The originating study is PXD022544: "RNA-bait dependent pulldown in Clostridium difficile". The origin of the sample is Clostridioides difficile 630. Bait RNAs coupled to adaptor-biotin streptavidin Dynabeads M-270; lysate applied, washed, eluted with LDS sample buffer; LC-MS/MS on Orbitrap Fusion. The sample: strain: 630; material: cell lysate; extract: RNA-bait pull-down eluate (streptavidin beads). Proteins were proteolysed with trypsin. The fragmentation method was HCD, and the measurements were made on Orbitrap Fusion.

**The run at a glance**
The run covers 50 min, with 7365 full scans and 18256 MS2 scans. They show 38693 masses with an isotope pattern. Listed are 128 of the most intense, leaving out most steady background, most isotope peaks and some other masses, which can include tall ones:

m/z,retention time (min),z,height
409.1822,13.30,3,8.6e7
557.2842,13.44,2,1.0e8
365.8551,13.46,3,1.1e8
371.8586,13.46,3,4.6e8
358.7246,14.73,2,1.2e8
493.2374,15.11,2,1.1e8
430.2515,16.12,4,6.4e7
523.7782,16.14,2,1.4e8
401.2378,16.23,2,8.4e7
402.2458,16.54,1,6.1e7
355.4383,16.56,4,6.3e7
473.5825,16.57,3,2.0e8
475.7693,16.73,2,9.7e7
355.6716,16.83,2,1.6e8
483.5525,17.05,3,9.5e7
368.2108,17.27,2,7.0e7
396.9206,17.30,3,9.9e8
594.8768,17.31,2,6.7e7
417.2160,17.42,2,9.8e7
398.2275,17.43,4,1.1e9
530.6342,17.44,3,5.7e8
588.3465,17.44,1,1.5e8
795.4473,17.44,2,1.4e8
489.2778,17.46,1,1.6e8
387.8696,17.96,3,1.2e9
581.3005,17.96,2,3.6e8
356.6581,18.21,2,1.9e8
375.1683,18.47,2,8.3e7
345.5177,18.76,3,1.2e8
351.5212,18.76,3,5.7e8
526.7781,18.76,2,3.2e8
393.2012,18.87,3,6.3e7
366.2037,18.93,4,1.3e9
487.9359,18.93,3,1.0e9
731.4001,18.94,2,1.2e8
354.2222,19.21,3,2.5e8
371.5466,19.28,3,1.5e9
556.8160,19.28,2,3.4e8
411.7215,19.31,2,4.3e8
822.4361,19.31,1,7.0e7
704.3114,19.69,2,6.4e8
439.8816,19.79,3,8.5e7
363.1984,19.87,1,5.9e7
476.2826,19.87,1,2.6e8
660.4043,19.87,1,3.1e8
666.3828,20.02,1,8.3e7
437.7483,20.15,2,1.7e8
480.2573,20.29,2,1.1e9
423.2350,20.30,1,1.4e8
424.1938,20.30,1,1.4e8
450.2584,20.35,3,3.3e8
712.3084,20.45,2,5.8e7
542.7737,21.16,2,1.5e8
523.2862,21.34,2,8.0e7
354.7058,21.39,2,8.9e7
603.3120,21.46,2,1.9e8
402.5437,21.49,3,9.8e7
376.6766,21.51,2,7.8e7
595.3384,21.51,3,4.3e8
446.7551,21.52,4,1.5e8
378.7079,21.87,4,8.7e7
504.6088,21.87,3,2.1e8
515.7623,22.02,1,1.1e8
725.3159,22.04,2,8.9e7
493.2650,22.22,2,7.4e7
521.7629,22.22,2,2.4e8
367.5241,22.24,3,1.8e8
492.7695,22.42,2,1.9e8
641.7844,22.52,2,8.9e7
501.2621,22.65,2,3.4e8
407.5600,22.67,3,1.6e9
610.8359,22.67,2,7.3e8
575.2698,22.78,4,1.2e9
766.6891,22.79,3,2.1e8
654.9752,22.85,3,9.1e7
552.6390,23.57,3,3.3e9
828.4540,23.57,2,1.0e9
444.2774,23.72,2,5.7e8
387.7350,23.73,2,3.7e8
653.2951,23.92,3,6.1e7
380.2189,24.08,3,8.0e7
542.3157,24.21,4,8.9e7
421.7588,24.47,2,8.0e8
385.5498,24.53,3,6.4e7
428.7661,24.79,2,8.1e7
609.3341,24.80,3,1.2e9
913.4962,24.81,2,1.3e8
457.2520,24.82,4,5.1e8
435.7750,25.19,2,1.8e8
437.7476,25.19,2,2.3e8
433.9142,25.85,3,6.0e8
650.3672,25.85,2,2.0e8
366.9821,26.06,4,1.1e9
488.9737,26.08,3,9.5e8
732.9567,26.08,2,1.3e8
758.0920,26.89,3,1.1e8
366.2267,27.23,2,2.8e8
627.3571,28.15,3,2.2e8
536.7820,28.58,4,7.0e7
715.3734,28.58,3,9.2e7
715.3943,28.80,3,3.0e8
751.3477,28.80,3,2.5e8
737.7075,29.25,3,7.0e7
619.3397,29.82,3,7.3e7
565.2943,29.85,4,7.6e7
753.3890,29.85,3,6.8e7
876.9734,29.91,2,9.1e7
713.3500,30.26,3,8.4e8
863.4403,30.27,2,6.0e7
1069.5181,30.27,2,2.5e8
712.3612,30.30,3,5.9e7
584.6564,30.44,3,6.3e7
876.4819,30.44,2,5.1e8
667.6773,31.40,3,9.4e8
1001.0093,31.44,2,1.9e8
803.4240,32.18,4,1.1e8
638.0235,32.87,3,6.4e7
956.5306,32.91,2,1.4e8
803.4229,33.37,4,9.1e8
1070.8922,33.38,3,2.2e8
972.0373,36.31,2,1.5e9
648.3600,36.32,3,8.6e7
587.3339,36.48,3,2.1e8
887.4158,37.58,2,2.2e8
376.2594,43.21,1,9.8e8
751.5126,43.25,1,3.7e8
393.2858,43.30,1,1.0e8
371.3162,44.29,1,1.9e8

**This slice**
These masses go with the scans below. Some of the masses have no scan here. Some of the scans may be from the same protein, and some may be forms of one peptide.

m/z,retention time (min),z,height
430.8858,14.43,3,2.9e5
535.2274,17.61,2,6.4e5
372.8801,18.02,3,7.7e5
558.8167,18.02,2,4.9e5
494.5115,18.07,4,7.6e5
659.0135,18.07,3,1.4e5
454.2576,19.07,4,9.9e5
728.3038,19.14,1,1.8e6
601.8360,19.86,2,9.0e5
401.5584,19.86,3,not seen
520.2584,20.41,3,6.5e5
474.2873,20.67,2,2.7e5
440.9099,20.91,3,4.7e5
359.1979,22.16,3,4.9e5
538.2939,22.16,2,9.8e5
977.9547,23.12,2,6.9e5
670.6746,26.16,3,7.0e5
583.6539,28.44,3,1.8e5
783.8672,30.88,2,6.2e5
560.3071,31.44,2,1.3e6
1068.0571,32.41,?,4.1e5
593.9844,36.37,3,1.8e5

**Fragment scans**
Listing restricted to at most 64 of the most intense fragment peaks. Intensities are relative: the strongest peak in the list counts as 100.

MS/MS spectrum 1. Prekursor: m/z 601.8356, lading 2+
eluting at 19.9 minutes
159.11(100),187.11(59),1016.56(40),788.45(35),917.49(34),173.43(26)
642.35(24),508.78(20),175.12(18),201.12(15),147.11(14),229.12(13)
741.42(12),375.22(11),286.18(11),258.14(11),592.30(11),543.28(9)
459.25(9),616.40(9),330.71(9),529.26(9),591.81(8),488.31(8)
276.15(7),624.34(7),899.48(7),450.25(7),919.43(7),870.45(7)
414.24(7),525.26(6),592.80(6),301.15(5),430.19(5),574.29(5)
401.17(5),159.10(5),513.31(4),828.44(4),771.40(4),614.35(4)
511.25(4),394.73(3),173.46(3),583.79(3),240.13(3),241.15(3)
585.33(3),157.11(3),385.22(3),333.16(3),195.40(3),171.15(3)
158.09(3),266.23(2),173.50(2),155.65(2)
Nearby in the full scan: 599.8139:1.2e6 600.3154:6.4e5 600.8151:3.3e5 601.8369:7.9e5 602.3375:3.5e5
Assignments: [(147.11, "y1"), (159.11, "a2"), (187.11, "b2"), (201.12, "internal VE-CO"), (229.12, "internal VE"), (258.14, "y2-H2O"), (276.15, "y2"), (286.18, "b3"), (301.15, "internal GDK"), (375.22, "y3"), (394.73, "y7²⁺"), (401.17, "internal VEGD"), (414.24, "internal GDKI"), (430.19, "internal EGDK"), (450.25, "y8-H2O²⁺"), (459.25, "y8²⁺"), (488.31, "y4"), (508.78, "y9²⁺"), (616.40, "y5"), (788.45, "y7"), (828.44, "b8"), (899.48, "y8-H2O"), (917.49, "y8"), (1016.56, "y9")]
Potential peptides:
1. SVVEGDKIVEK (prob. 0.99)
Source protein: Peptidase, U32 family (CD630_07030, Q189P9)

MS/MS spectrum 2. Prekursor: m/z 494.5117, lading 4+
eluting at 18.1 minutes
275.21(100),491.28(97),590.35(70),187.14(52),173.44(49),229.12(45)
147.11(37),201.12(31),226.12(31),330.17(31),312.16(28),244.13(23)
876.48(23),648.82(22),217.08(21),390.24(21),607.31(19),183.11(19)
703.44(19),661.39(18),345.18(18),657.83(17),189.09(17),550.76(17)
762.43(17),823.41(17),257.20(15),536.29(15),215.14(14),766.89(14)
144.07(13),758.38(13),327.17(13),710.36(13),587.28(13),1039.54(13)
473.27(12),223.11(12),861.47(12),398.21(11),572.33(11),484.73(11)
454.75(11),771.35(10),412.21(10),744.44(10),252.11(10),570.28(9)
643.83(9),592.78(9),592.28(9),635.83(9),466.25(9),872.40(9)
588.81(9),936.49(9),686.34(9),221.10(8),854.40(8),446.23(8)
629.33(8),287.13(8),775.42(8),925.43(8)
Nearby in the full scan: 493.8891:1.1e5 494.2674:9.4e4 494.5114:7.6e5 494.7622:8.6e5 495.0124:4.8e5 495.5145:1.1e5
Assignments: [(147.11, "y1"), (187.14, "internal TL-CO"), (189.09, "internal DT-CO"), (201.12, "a2"), (215.14, "internal TL"), (217.08, "internal DT"), (229.12, "b2"), (244.13, "internal DK"), (252.11, "internal NH"), (257.20, "y2-H2O"), (275.21, "y2"), (287.13, "internal NTA"), (312.16, "b3-H2O"), (327.17, "internal TDK-H2O"), (330.17, "b3"), (345.18, "internal TDK"), (390.24, "y3"), (473.27, "y4-H2O"), (491.28, "y4"), (572.33, "y5-H2O"), (588.81, "y10²⁺"), (590.35, "y5"), (607.31, "b10²⁺"), (648.82, "b11-H2O²⁺"), (657.83, "b11²⁺"), (661.39, "y6"), (758.38, "y13-NH3²⁺"), (762.43, "y7"), (766.89, "y13²⁺"), (876.48, "y8"), (936.49, "b8"), (1039.54, "y9")]
Potential peptides:
1. IDTLNKNHYNTAVTDKK (prob. 0.99)
Source protein: Peptidase, U32 family (CD630_07030, Q189P9)

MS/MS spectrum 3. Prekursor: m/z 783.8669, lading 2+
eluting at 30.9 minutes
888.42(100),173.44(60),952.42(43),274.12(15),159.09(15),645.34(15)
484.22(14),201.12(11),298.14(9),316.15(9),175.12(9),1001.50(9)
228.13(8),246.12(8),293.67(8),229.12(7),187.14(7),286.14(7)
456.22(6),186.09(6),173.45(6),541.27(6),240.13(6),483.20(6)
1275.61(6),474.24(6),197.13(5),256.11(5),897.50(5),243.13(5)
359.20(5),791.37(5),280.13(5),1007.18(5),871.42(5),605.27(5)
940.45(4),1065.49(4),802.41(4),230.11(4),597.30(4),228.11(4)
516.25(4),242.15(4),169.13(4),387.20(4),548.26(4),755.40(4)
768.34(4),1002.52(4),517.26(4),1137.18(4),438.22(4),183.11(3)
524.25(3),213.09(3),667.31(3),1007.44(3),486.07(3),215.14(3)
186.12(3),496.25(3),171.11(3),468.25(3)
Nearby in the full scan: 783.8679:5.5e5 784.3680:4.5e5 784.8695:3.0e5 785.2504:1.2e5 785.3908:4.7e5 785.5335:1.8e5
Assignments: [(159.09, "Imm-W"), (175.12, "y1"), (201.12, "a2"), (229.12, "b2"), (298.14, "b3-H2O"), (316.15, "b3"), (387.20, "y3-CH4SO"), (484.22, "b4-H2O"), (524.25, "y9-H2O²⁺"), (541.27, "y5-CH4SO"), (548.26, "y4"), (597.30, "b5-H2O"), (605.27, "y5"), (768.34, "y6"), (791.37, "y7-CH4SO"), (888.42, "y8-CH4SO"), (952.42, "y8"), (1065.49, "y9")]
Potential peptides:
1. EVSWLPSYGPEM(+15.99)R (prob. 0.99)
Source protein: Ferredoxin/flavodoxin oxidoreductase,gamma subunit (CD630_01180, Q18CK6)

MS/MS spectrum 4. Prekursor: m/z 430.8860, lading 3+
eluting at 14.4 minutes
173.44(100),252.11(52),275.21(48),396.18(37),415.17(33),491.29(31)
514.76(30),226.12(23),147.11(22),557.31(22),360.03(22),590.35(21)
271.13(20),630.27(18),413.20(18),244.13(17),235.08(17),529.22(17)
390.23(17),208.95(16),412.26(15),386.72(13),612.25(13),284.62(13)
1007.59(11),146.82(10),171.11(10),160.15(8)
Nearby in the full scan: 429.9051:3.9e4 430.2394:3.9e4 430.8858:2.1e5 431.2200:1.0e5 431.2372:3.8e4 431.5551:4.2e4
Compared with scan 2, the neutral mass is about 684.38 Da lighter. Recurring here: scan 2's y1, y2, y3, y4 and y5. Moved by the same mass: that scan's b8 to 252.11 (b2 here).
Assignments: [(147.11, "y1"), (171.11, "internal AV"), (235.08, "b2-NH3"), (244.13, "internal DK"), (252.11, "b2"), (275.21, "y2"), (390.23, "y3"), (415.17, "b3"), (491.29, "y4"), (529.22, "b4"), (590.35, "y5"), (612.25, "b5-H2O"), (630.27, "b5")]
Potential peptides:
1. NHYNTAVTDKK (prob. 0.99)
Source protein: Peptidase, U32 family (CD630_07030, Q189P9)

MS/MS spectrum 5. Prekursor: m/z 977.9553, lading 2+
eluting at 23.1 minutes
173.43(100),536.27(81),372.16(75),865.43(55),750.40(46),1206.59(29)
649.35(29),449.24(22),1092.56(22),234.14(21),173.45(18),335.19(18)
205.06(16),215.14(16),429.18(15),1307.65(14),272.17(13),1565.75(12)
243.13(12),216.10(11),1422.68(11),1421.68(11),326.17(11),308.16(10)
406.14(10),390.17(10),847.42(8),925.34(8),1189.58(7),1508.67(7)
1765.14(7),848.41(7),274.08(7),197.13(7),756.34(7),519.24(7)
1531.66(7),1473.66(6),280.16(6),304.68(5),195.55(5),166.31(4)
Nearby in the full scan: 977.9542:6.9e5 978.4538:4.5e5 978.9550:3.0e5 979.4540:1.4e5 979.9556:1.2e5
Assignments: [(205.06, "internal M(+15.99)G"), (215.14, "a2"), (216.10, "internal NT"), (234.14, "y2"), (243.13, "b2"), (326.17, "b3-CH4SO"), (335.19, "y3"), (372.16, "b3-H2O"), (390.17, "b3"), (406.14, "internal M(+15.99)GSN"), (429.18, "b4-H2O"), (449.24, "y4"), (519.24, "y5-NH3"), (536.27, "y5"), (649.35, "y6"), (750.40, "y7"), (847.42, "y8-H2O"), (848.41, "y8-NH3"), (865.43, "y8"), (1092.56, "y10"), (1189.58, "y11-NH3"), (1206.59, "y11"), (1307.65, "y12"), (1421.68, "y13"), (1422.68, "y13 iso1"), (1565.75, "y15")]
Potential peptides:
1. ELM(+15.99)GSNTNNIDTLSNTSK (prob. 0.99)
Source protein: Peptidase, U32 family (CD630_07030, Q189P9)

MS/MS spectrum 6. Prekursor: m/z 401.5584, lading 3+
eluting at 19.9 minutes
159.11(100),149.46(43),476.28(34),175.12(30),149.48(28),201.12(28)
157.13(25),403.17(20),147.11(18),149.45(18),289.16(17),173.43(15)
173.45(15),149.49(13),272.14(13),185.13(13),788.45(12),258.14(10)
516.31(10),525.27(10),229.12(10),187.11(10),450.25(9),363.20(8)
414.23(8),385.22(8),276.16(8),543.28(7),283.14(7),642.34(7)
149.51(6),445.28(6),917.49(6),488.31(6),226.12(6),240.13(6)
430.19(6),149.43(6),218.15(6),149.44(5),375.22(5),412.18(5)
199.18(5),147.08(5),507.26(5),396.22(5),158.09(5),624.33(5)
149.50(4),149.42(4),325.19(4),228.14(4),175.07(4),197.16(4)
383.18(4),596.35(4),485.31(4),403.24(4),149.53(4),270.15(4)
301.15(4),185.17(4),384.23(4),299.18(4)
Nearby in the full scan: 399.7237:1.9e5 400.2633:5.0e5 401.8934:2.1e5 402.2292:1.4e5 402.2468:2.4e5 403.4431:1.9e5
Same neutral mass as scan 1, at another charge and at about the same time. The peaks in common include that scan's b2, y1, y2, y3, y4, y7 and y8.
Assignments: [(147.11, "y1"), (159.11, "a2"), (187.11, "b2"), (258.14, "y2-H2O"), (276.16, "y2"), (301.15, "internal GDK"), (375.22, "y3"), (414.23, "internal GDKI"), (430.19, "internal EGDK"), (450.25, "y8-H2O²⁺"), (488.31, "y4"), (788.45, "y7"), (917.49, "y8")]
Potential peptides:
1. SVVEGDKIVEK (prob. 0.99)
Source protein: Peptidase, U32 family (CD630_07030, Q189P9)

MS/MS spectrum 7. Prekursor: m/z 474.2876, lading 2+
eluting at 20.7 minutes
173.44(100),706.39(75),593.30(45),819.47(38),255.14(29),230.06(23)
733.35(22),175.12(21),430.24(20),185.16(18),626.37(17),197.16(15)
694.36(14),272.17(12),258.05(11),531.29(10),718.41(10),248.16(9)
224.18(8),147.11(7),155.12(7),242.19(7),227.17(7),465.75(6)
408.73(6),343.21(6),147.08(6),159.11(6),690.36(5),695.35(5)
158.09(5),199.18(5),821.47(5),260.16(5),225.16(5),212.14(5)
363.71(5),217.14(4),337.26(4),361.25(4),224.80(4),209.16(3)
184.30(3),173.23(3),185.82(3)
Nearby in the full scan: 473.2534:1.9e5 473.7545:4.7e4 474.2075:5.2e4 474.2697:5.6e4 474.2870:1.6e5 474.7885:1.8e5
Assignments: [(158.09, "y1-NH3"), (175.12, "y1"), (199.18, "internal LI-CO"), (224.18, "b2-H2O"), (225.16, "b2-NH3"), (227.17, "internal LI"), (242.19, "b2"), (255.14, "y2-NH3"), (272.17, "y2"), (337.26, "b3-H2O"), (343.21, "y3"), (430.24, "y4"), (593.30, "y5"), (706.39, "y6"), (819.47, "y7")]
Potential peptides:
1. KLIYSAPR (prob. 0.99)
Source protein: Peptidase, U32 family (CD630_07030, Q189P9)

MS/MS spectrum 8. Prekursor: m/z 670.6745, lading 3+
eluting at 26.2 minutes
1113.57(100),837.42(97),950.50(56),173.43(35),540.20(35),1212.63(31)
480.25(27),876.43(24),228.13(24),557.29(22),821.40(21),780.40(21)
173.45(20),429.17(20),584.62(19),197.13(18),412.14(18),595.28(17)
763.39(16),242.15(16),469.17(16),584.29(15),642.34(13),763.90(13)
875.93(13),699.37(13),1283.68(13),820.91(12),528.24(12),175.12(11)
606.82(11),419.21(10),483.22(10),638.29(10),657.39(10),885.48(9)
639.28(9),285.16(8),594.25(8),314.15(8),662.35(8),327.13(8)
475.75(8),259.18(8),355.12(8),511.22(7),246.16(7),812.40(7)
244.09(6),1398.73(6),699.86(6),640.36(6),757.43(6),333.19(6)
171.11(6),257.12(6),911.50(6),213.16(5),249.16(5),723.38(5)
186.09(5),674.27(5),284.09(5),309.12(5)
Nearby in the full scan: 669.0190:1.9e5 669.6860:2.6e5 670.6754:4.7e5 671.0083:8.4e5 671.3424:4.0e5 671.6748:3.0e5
Assignments: [(171.11, "internal AV"), (175.12, "y1"), (186.09, "internal AN"), (228.13, "internal VQ"), (242.15, "b3"), (244.09, "internal QN(+0.98)"), (246.16, "y2"), (257.12, "internal ANA"), (285.16, "internal NAV"), (314.15, "internal GANA"), (333.19, "y3"), (419.21, "y8²⁺"), (475.75, "y9²⁺"), (480.25, "y4"), (557.29, "y10²⁺"), (595.28, "y5"), (606.82, "y11²⁺"), (642.34, "y12²⁺"), (723.38, "y6"), (763.39, "y15²⁺"), (780.40, "y7"), (812.40, "y16-NH3²⁺"), (820.91, "y16²⁺"), (837.42, "y8"), (875.93, "y17-H2O²⁺"), (876.43, "y17-NH3²⁺"), (950.50, "y9"), (1113.57, "y10"), (1212.63, "y11"), (1283.68, "y12")]
Potential peptides:
1. AAVQN(+0.98)GANAVYLGGKDFSAR (prob. 0.90)
Source protein: Peptidase, U32 family (CD630_07030, Q189P9)

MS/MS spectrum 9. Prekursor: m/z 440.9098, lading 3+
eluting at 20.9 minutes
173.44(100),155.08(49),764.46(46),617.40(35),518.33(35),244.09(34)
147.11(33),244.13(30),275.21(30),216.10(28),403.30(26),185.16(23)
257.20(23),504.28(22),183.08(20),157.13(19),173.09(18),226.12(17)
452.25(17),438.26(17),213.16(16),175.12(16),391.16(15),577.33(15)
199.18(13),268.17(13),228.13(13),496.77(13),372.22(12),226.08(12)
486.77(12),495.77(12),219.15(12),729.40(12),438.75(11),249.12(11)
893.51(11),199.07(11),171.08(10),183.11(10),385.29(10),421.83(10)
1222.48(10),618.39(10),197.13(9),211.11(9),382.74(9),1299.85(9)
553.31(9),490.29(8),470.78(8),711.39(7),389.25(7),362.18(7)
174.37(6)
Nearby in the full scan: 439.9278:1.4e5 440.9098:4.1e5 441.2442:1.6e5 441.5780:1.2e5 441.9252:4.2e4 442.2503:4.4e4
Assignments: [(147.11, "y1"), (173.09, "a2"), (183.08, "b2-H2O"), (257.20, "y2-H2O"), (275.21, "y2"), (372.22, "internal DKK"), (382.74, "y6²⁺"), (385.29, "y3-H2O"), (391.16, "internal NEF"), (403.30, "y3"), (438.26, "y7-H2O²⁺"), (438.75, "y7-NH3²⁺"), (495.77, "y8-NH3²⁺"), (504.28, "y8²⁺"), (518.33, "y4"), (617.40, "y5"), (764.46, "y6"), (893.51, "y7")]
Potential peptides:
1. EAINEFVDKKK (prob. 0.99)
Source protein: Peptidase, U32 family (CD630_07030, Q189P9)

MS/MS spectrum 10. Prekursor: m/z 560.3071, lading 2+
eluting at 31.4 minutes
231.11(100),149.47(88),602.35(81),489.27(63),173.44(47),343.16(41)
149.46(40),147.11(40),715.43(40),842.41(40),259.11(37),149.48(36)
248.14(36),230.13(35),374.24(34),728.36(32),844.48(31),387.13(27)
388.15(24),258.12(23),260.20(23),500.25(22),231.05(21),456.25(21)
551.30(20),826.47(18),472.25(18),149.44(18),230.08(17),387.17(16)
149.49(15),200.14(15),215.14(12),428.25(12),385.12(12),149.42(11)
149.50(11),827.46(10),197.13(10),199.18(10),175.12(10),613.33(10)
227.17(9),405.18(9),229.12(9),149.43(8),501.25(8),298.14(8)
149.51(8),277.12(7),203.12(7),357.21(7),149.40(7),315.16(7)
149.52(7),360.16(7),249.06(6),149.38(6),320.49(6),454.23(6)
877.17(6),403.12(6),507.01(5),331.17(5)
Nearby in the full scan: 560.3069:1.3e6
Assignments: [(147.11, "y1"), (199.18, "internal IL-CO"), (227.17, "internal IL"), (229.12, "internal LD"), (230.08, "internal DN"), (248.14, "a2"), (258.12, "b2-H2O"), (259.11, "b2-NH3"), (260.20, "y2"), (277.12, "internal FE"), (343.16, "internal LDN"), (357.21, "y3-NH3"), (374.24, "y3"), (388.15, "b3-NH3"), (405.18, "b3"), (456.25, "internal ILDN"), (472.25, "y4-NH3"), (489.27, "y4"), (500.25, "b4-H2O"), (551.30, "precursor-H2O²⁺"), (602.35, "y5"), (613.33, "b5-H2O"), (715.43, "y6"), (728.36, "b6-H2O"), (826.47, "y7-H2O"), (842.41, "b7-H2O"), (844.48, "y7")]
Potential peptides:
1. QFEILDNIK (prob. 0.99)
Source protein: Peptidase, U32 family (CD630_07030, Q189P9)

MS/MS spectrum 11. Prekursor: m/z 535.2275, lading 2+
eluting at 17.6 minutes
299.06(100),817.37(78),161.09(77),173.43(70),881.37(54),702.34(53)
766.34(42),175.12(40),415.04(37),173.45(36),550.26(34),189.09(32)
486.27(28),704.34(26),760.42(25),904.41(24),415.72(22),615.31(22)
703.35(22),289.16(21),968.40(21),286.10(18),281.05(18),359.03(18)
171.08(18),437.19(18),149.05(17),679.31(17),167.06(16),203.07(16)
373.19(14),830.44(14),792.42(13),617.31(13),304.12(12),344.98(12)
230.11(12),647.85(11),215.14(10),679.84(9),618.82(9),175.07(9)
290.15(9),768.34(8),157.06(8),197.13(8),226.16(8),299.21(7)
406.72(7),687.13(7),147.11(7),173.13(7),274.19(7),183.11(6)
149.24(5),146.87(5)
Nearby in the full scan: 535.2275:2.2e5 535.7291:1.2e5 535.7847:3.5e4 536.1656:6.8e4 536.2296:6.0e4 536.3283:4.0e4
Assignments: [(161.09, "a2"), (171.08, "b2-H2O"), (175.12, "y1"), (189.09, "b2"), (286.10, "b3-H2O"), (290.15, "y2"), (304.12, "b3"), (373.19, "y3-CH4SO"), (437.19, "y3"), (486.27, "y4-CH4SO"), (550.26, "y4"), (615.31, "y5-CH4SO"), (679.31, "y5"), (702.34, "y6-CH4SO"), (766.34, "y6"), (817.37, "y7-CH4SO"), (881.37, "y7"), (904.41, "y8-CH4SO"), (968.40, "y8")]
Potential peptides:
1. TSDSELM(+15.99)DR (prob. 0.99)
Source protein: Peptidase, U32 family (CD630_07030, Q189P9)

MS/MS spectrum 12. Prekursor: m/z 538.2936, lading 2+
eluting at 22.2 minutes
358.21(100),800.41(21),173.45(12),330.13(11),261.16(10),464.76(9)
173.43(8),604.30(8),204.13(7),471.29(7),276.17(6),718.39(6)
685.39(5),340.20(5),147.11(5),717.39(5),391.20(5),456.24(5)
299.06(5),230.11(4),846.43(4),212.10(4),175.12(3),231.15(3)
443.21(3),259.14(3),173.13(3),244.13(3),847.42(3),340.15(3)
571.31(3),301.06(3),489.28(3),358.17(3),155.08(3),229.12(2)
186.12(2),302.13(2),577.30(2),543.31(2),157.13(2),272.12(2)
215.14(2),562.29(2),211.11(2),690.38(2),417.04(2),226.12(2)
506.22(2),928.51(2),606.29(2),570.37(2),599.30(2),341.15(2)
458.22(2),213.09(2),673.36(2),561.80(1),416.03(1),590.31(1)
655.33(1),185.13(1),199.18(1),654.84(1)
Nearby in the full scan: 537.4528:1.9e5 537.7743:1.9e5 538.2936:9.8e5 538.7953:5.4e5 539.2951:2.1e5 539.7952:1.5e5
Assignments: [(147.11, "y1"), (155.08, "internal PG"), (186.12, "y2-H2O"), (204.13, "y2"), (212.10, "internal PGG"), (244.13, "y3-NH3"), (259.14, "b2-NH3"), (261.16, "y3"), (276.17, "b2"), (330.13, "internal DDV"), (340.20, "y4-H2O"), (358.21, "y4"), (391.20, "b3"), (443.21, "internal DDVI"), (456.24, "y9-NH3²⁺"), (464.76, "y9²⁺"), (471.29, "y5"), (506.22, "b4"), (570.37, "y6"), (685.39, "y7"), (690.38, "a6"), (718.39, "b6"), (800.41, "y8"), (928.51, "y9")]
Potential peptides:
1. FKDDVIPGGK (prob. 0.99)
Source protein: Ferredoxin/flavodoxin oxidoreductase,gamma subunit (CD630_01180, Q18CK6)

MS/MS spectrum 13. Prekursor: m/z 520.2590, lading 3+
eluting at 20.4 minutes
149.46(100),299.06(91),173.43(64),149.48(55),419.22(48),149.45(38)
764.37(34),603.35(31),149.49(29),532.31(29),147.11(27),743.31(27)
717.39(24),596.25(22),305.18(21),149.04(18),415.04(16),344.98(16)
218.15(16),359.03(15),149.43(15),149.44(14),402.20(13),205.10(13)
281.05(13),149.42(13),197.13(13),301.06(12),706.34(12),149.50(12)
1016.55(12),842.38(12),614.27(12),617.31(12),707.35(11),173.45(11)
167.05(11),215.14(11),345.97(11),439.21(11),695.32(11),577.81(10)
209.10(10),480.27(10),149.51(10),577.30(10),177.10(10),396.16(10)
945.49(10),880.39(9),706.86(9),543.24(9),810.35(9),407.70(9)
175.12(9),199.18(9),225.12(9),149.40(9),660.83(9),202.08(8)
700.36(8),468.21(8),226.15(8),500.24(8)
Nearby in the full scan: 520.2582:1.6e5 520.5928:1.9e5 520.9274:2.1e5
Assignments: [(147.11, "y1"), (177.10, "a2"), (205.10, "b2"), (218.15, "y2"), (305.18, "y3"), (396.16, "internal GSNH"), (402.20, "y4-NH3"), (419.22, "y4"), (532.31, "y5"), (543.24, "b5"), (577.30, "y11²⁺"), (603.35, "y6"), (614.27, "b6"), (700.36, "y7-NH3"), (706.34, "y14²⁺"), (717.39, "y7"), (743.31, "b7"), (842.38, "b8"), (945.49, "y9"), (1016.55, "y10")]
Potential peptides:
1. FGSNHAEVNAINSAK (prob. 0.99)
Source protein: Riboflavin biosynthesis protein RibD (ribD, Q186Q7)

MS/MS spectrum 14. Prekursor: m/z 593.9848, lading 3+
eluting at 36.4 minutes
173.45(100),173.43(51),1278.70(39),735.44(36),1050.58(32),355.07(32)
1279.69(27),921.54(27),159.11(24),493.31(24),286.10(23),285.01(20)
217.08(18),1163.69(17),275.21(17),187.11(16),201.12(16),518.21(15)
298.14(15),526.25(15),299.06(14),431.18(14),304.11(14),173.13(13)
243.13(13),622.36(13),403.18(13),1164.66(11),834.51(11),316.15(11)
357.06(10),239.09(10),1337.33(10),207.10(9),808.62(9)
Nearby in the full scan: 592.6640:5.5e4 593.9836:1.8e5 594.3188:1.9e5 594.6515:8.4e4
Assignments: [(159.11, "a2"), (187.11, "b2"), (275.21, "y2"), (286.10, "internal SDT-H2O"), (298.14, "internal DTV-H2O"), (304.11, "internal SDT"), (316.15, "internal DTV"), (403.18, "b4"), (431.18, "internal DTVD"), (493.31, "y4"), (622.36, "y5"), (735.44, "y6"), (834.51, "y7"), (921.54, "y8"), (1050.58, "y9"), (1278.70, "y11")]
Potential peptides:
1. VSDTVDIESVLEAFKK (prob. 0.99)
Source protein: Ferredoxin/flavodoxin oxidoreductase,gamma subunit (CD630_01180, Q18CK6)

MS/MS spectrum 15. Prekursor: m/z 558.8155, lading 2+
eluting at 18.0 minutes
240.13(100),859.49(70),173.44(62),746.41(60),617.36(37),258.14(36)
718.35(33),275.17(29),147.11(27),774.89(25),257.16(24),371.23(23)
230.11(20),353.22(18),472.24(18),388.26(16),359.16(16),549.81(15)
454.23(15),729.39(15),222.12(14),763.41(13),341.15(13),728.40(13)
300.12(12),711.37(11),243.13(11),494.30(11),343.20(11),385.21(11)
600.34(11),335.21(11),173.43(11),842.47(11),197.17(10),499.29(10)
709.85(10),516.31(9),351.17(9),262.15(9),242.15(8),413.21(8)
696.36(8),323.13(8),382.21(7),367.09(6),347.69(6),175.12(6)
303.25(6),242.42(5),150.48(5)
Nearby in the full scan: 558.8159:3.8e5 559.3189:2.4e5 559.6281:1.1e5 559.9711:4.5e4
Assignments: [(147.11, "y1"), (230.11, "internal TQ"), (240.13, "b2-H2O"), (242.15, "internal QI"), (243.13, "internal IE"), (257.16, "y2-H2O"), (258.14, "b2"), (275.17, "y2"), (341.15, "internal ETQ-H2O"), (353.22, "b3-H2O"), (359.16, "internal ETQ"), (371.23, "b3"), (388.26, "y3"), (472.24, "internal IETQ"), (494.30, "y8²⁺"), (499.29, "y4-NH3"), (516.31, "y4"), (549.81, "precursor-H2O²⁺"), (600.34, "y5-NH3"), (617.36, "y5"), (711.37, "b6-H2O"), (728.40, "y6-H2O"), (729.39, "b6"), (746.41, "y6"), (842.47, "b7"), (859.49, "y7")]
Potential peptides:
1. EKIETQIQK (prob. 0.99)
Source protein: Peptidase, U32 family (CD630_07030, Q189P9)

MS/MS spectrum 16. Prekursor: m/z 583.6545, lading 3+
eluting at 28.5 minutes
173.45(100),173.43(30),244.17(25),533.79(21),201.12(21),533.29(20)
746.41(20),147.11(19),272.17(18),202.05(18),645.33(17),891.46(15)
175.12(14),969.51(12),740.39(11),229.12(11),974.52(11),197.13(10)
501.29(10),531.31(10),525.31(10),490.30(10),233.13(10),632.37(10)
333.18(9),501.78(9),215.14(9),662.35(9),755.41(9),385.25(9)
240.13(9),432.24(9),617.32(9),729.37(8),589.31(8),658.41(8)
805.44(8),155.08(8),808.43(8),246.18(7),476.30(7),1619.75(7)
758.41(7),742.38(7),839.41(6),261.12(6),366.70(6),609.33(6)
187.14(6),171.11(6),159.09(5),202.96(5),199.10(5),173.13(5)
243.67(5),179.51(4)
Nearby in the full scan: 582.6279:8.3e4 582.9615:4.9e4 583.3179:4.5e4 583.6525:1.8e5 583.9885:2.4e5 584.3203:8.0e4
Assignments: [(147.11, "y1"), (173.13, "y3²⁺"), (240.13, "b2-NH3"), (246.18, "y2"), (531.31, "y5"), (632.37, "y6"), (645.33, "b5-NH3"), (662.35, "b5"), (729.37, "y7-NH3"), (746.41, "y7"), (758.41, "b6-NH3"), (974.52, "y9")]
Potential peptides:
1. QKYELIDINTGEVVK (prob. 0.95)
Source protein: Peptidase, U32 family (CD630_07030, Q189P9)

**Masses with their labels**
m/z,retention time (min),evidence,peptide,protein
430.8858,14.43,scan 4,NHYNTAVTDKK,"Peptidase, U32 family (Q189P9)"
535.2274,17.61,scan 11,TSDSELM(+15.99)DR,"Peptidase, U32 family (Q189P9)"
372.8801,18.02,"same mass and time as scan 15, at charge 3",EKIETQIQK,"Peptidase, U32 family (Q189P9)"
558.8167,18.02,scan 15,EKIETQIQK,"Peptidase, U32 family (Q189P9)"
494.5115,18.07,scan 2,IDTLNKNHYNTAVTDKK,"Peptidase, U32 family (Q189P9)"
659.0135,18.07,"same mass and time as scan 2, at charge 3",IDTLNKNHYNTAVTDKK,"Peptidase, U32 family (Q189P9)"
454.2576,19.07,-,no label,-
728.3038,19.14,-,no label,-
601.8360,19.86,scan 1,SVVEGDKIVEK,"Peptidase, U32 family (Q189P9)"
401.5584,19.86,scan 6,SVVEGDKIVEK,"Peptidase, U32 family (Q189P9)"
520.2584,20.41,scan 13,FGSNHAEVNAINSAK,ribD
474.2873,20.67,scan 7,KLIYSAPR,"Peptidase, U32 family (Q189P9)"
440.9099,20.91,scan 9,EAINEFVDKKK,"Peptidase, U32 family (Q189P9)"
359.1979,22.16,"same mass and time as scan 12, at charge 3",FKDDVIPGGK,"Ferredoxin/flavodoxin oxidoreductase,gamma subunit (Q18CK6)"
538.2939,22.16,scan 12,FKDDVIPGGK,"Ferredoxin/flavodoxin oxidoreductase,gamma subunit (Q18CK6)"
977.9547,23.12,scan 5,ELM(+15.99)GSNTNNIDTLSNTSK,"Peptidase, U32 family (Q189P9)"
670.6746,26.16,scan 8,AAVQN(+0.98)GANAVYLGGKDFSAR,"Peptidase, U32 family (Q189P9)"
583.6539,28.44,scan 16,QKYELIDINTGEVVK,"Peptidase, U32 family (Q189P9)"
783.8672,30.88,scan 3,EVSWLPSYGPEM(+15.99)R,"Ferredoxin/flavodoxin oxidoreductase,gamma subunit (Q18CK6)"
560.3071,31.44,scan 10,QFEILDNIK,"Peptidase, U32 family (Q189P9)"
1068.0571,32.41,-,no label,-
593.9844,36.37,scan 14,VSDTVDIESVLEAFKK,"Ferredoxin/flavodoxin oxidoreductase,gamma subunit (Q18CK6)"

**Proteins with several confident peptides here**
- Scans 1, 2, 4, 5, 6, 7, 8, 9, 10, 11, 15 and 16: 11 peptides of Peptidase, U32 family (CD630_07030, Q189P9). These scans cover residues 18-37, 198-212, 262-272, 387-395, 435-445, 454-462, 601-642 and 651-659 of its 866 residues.
- Scans 3, 12 and 14: 3 peptides of Ferredoxin/flavodoxin oxidoreductase,gamma subunit (CD630_01180, Q18CK6). These scans cover residues 33-45, 83-92 and 140-155 of its 185 residues.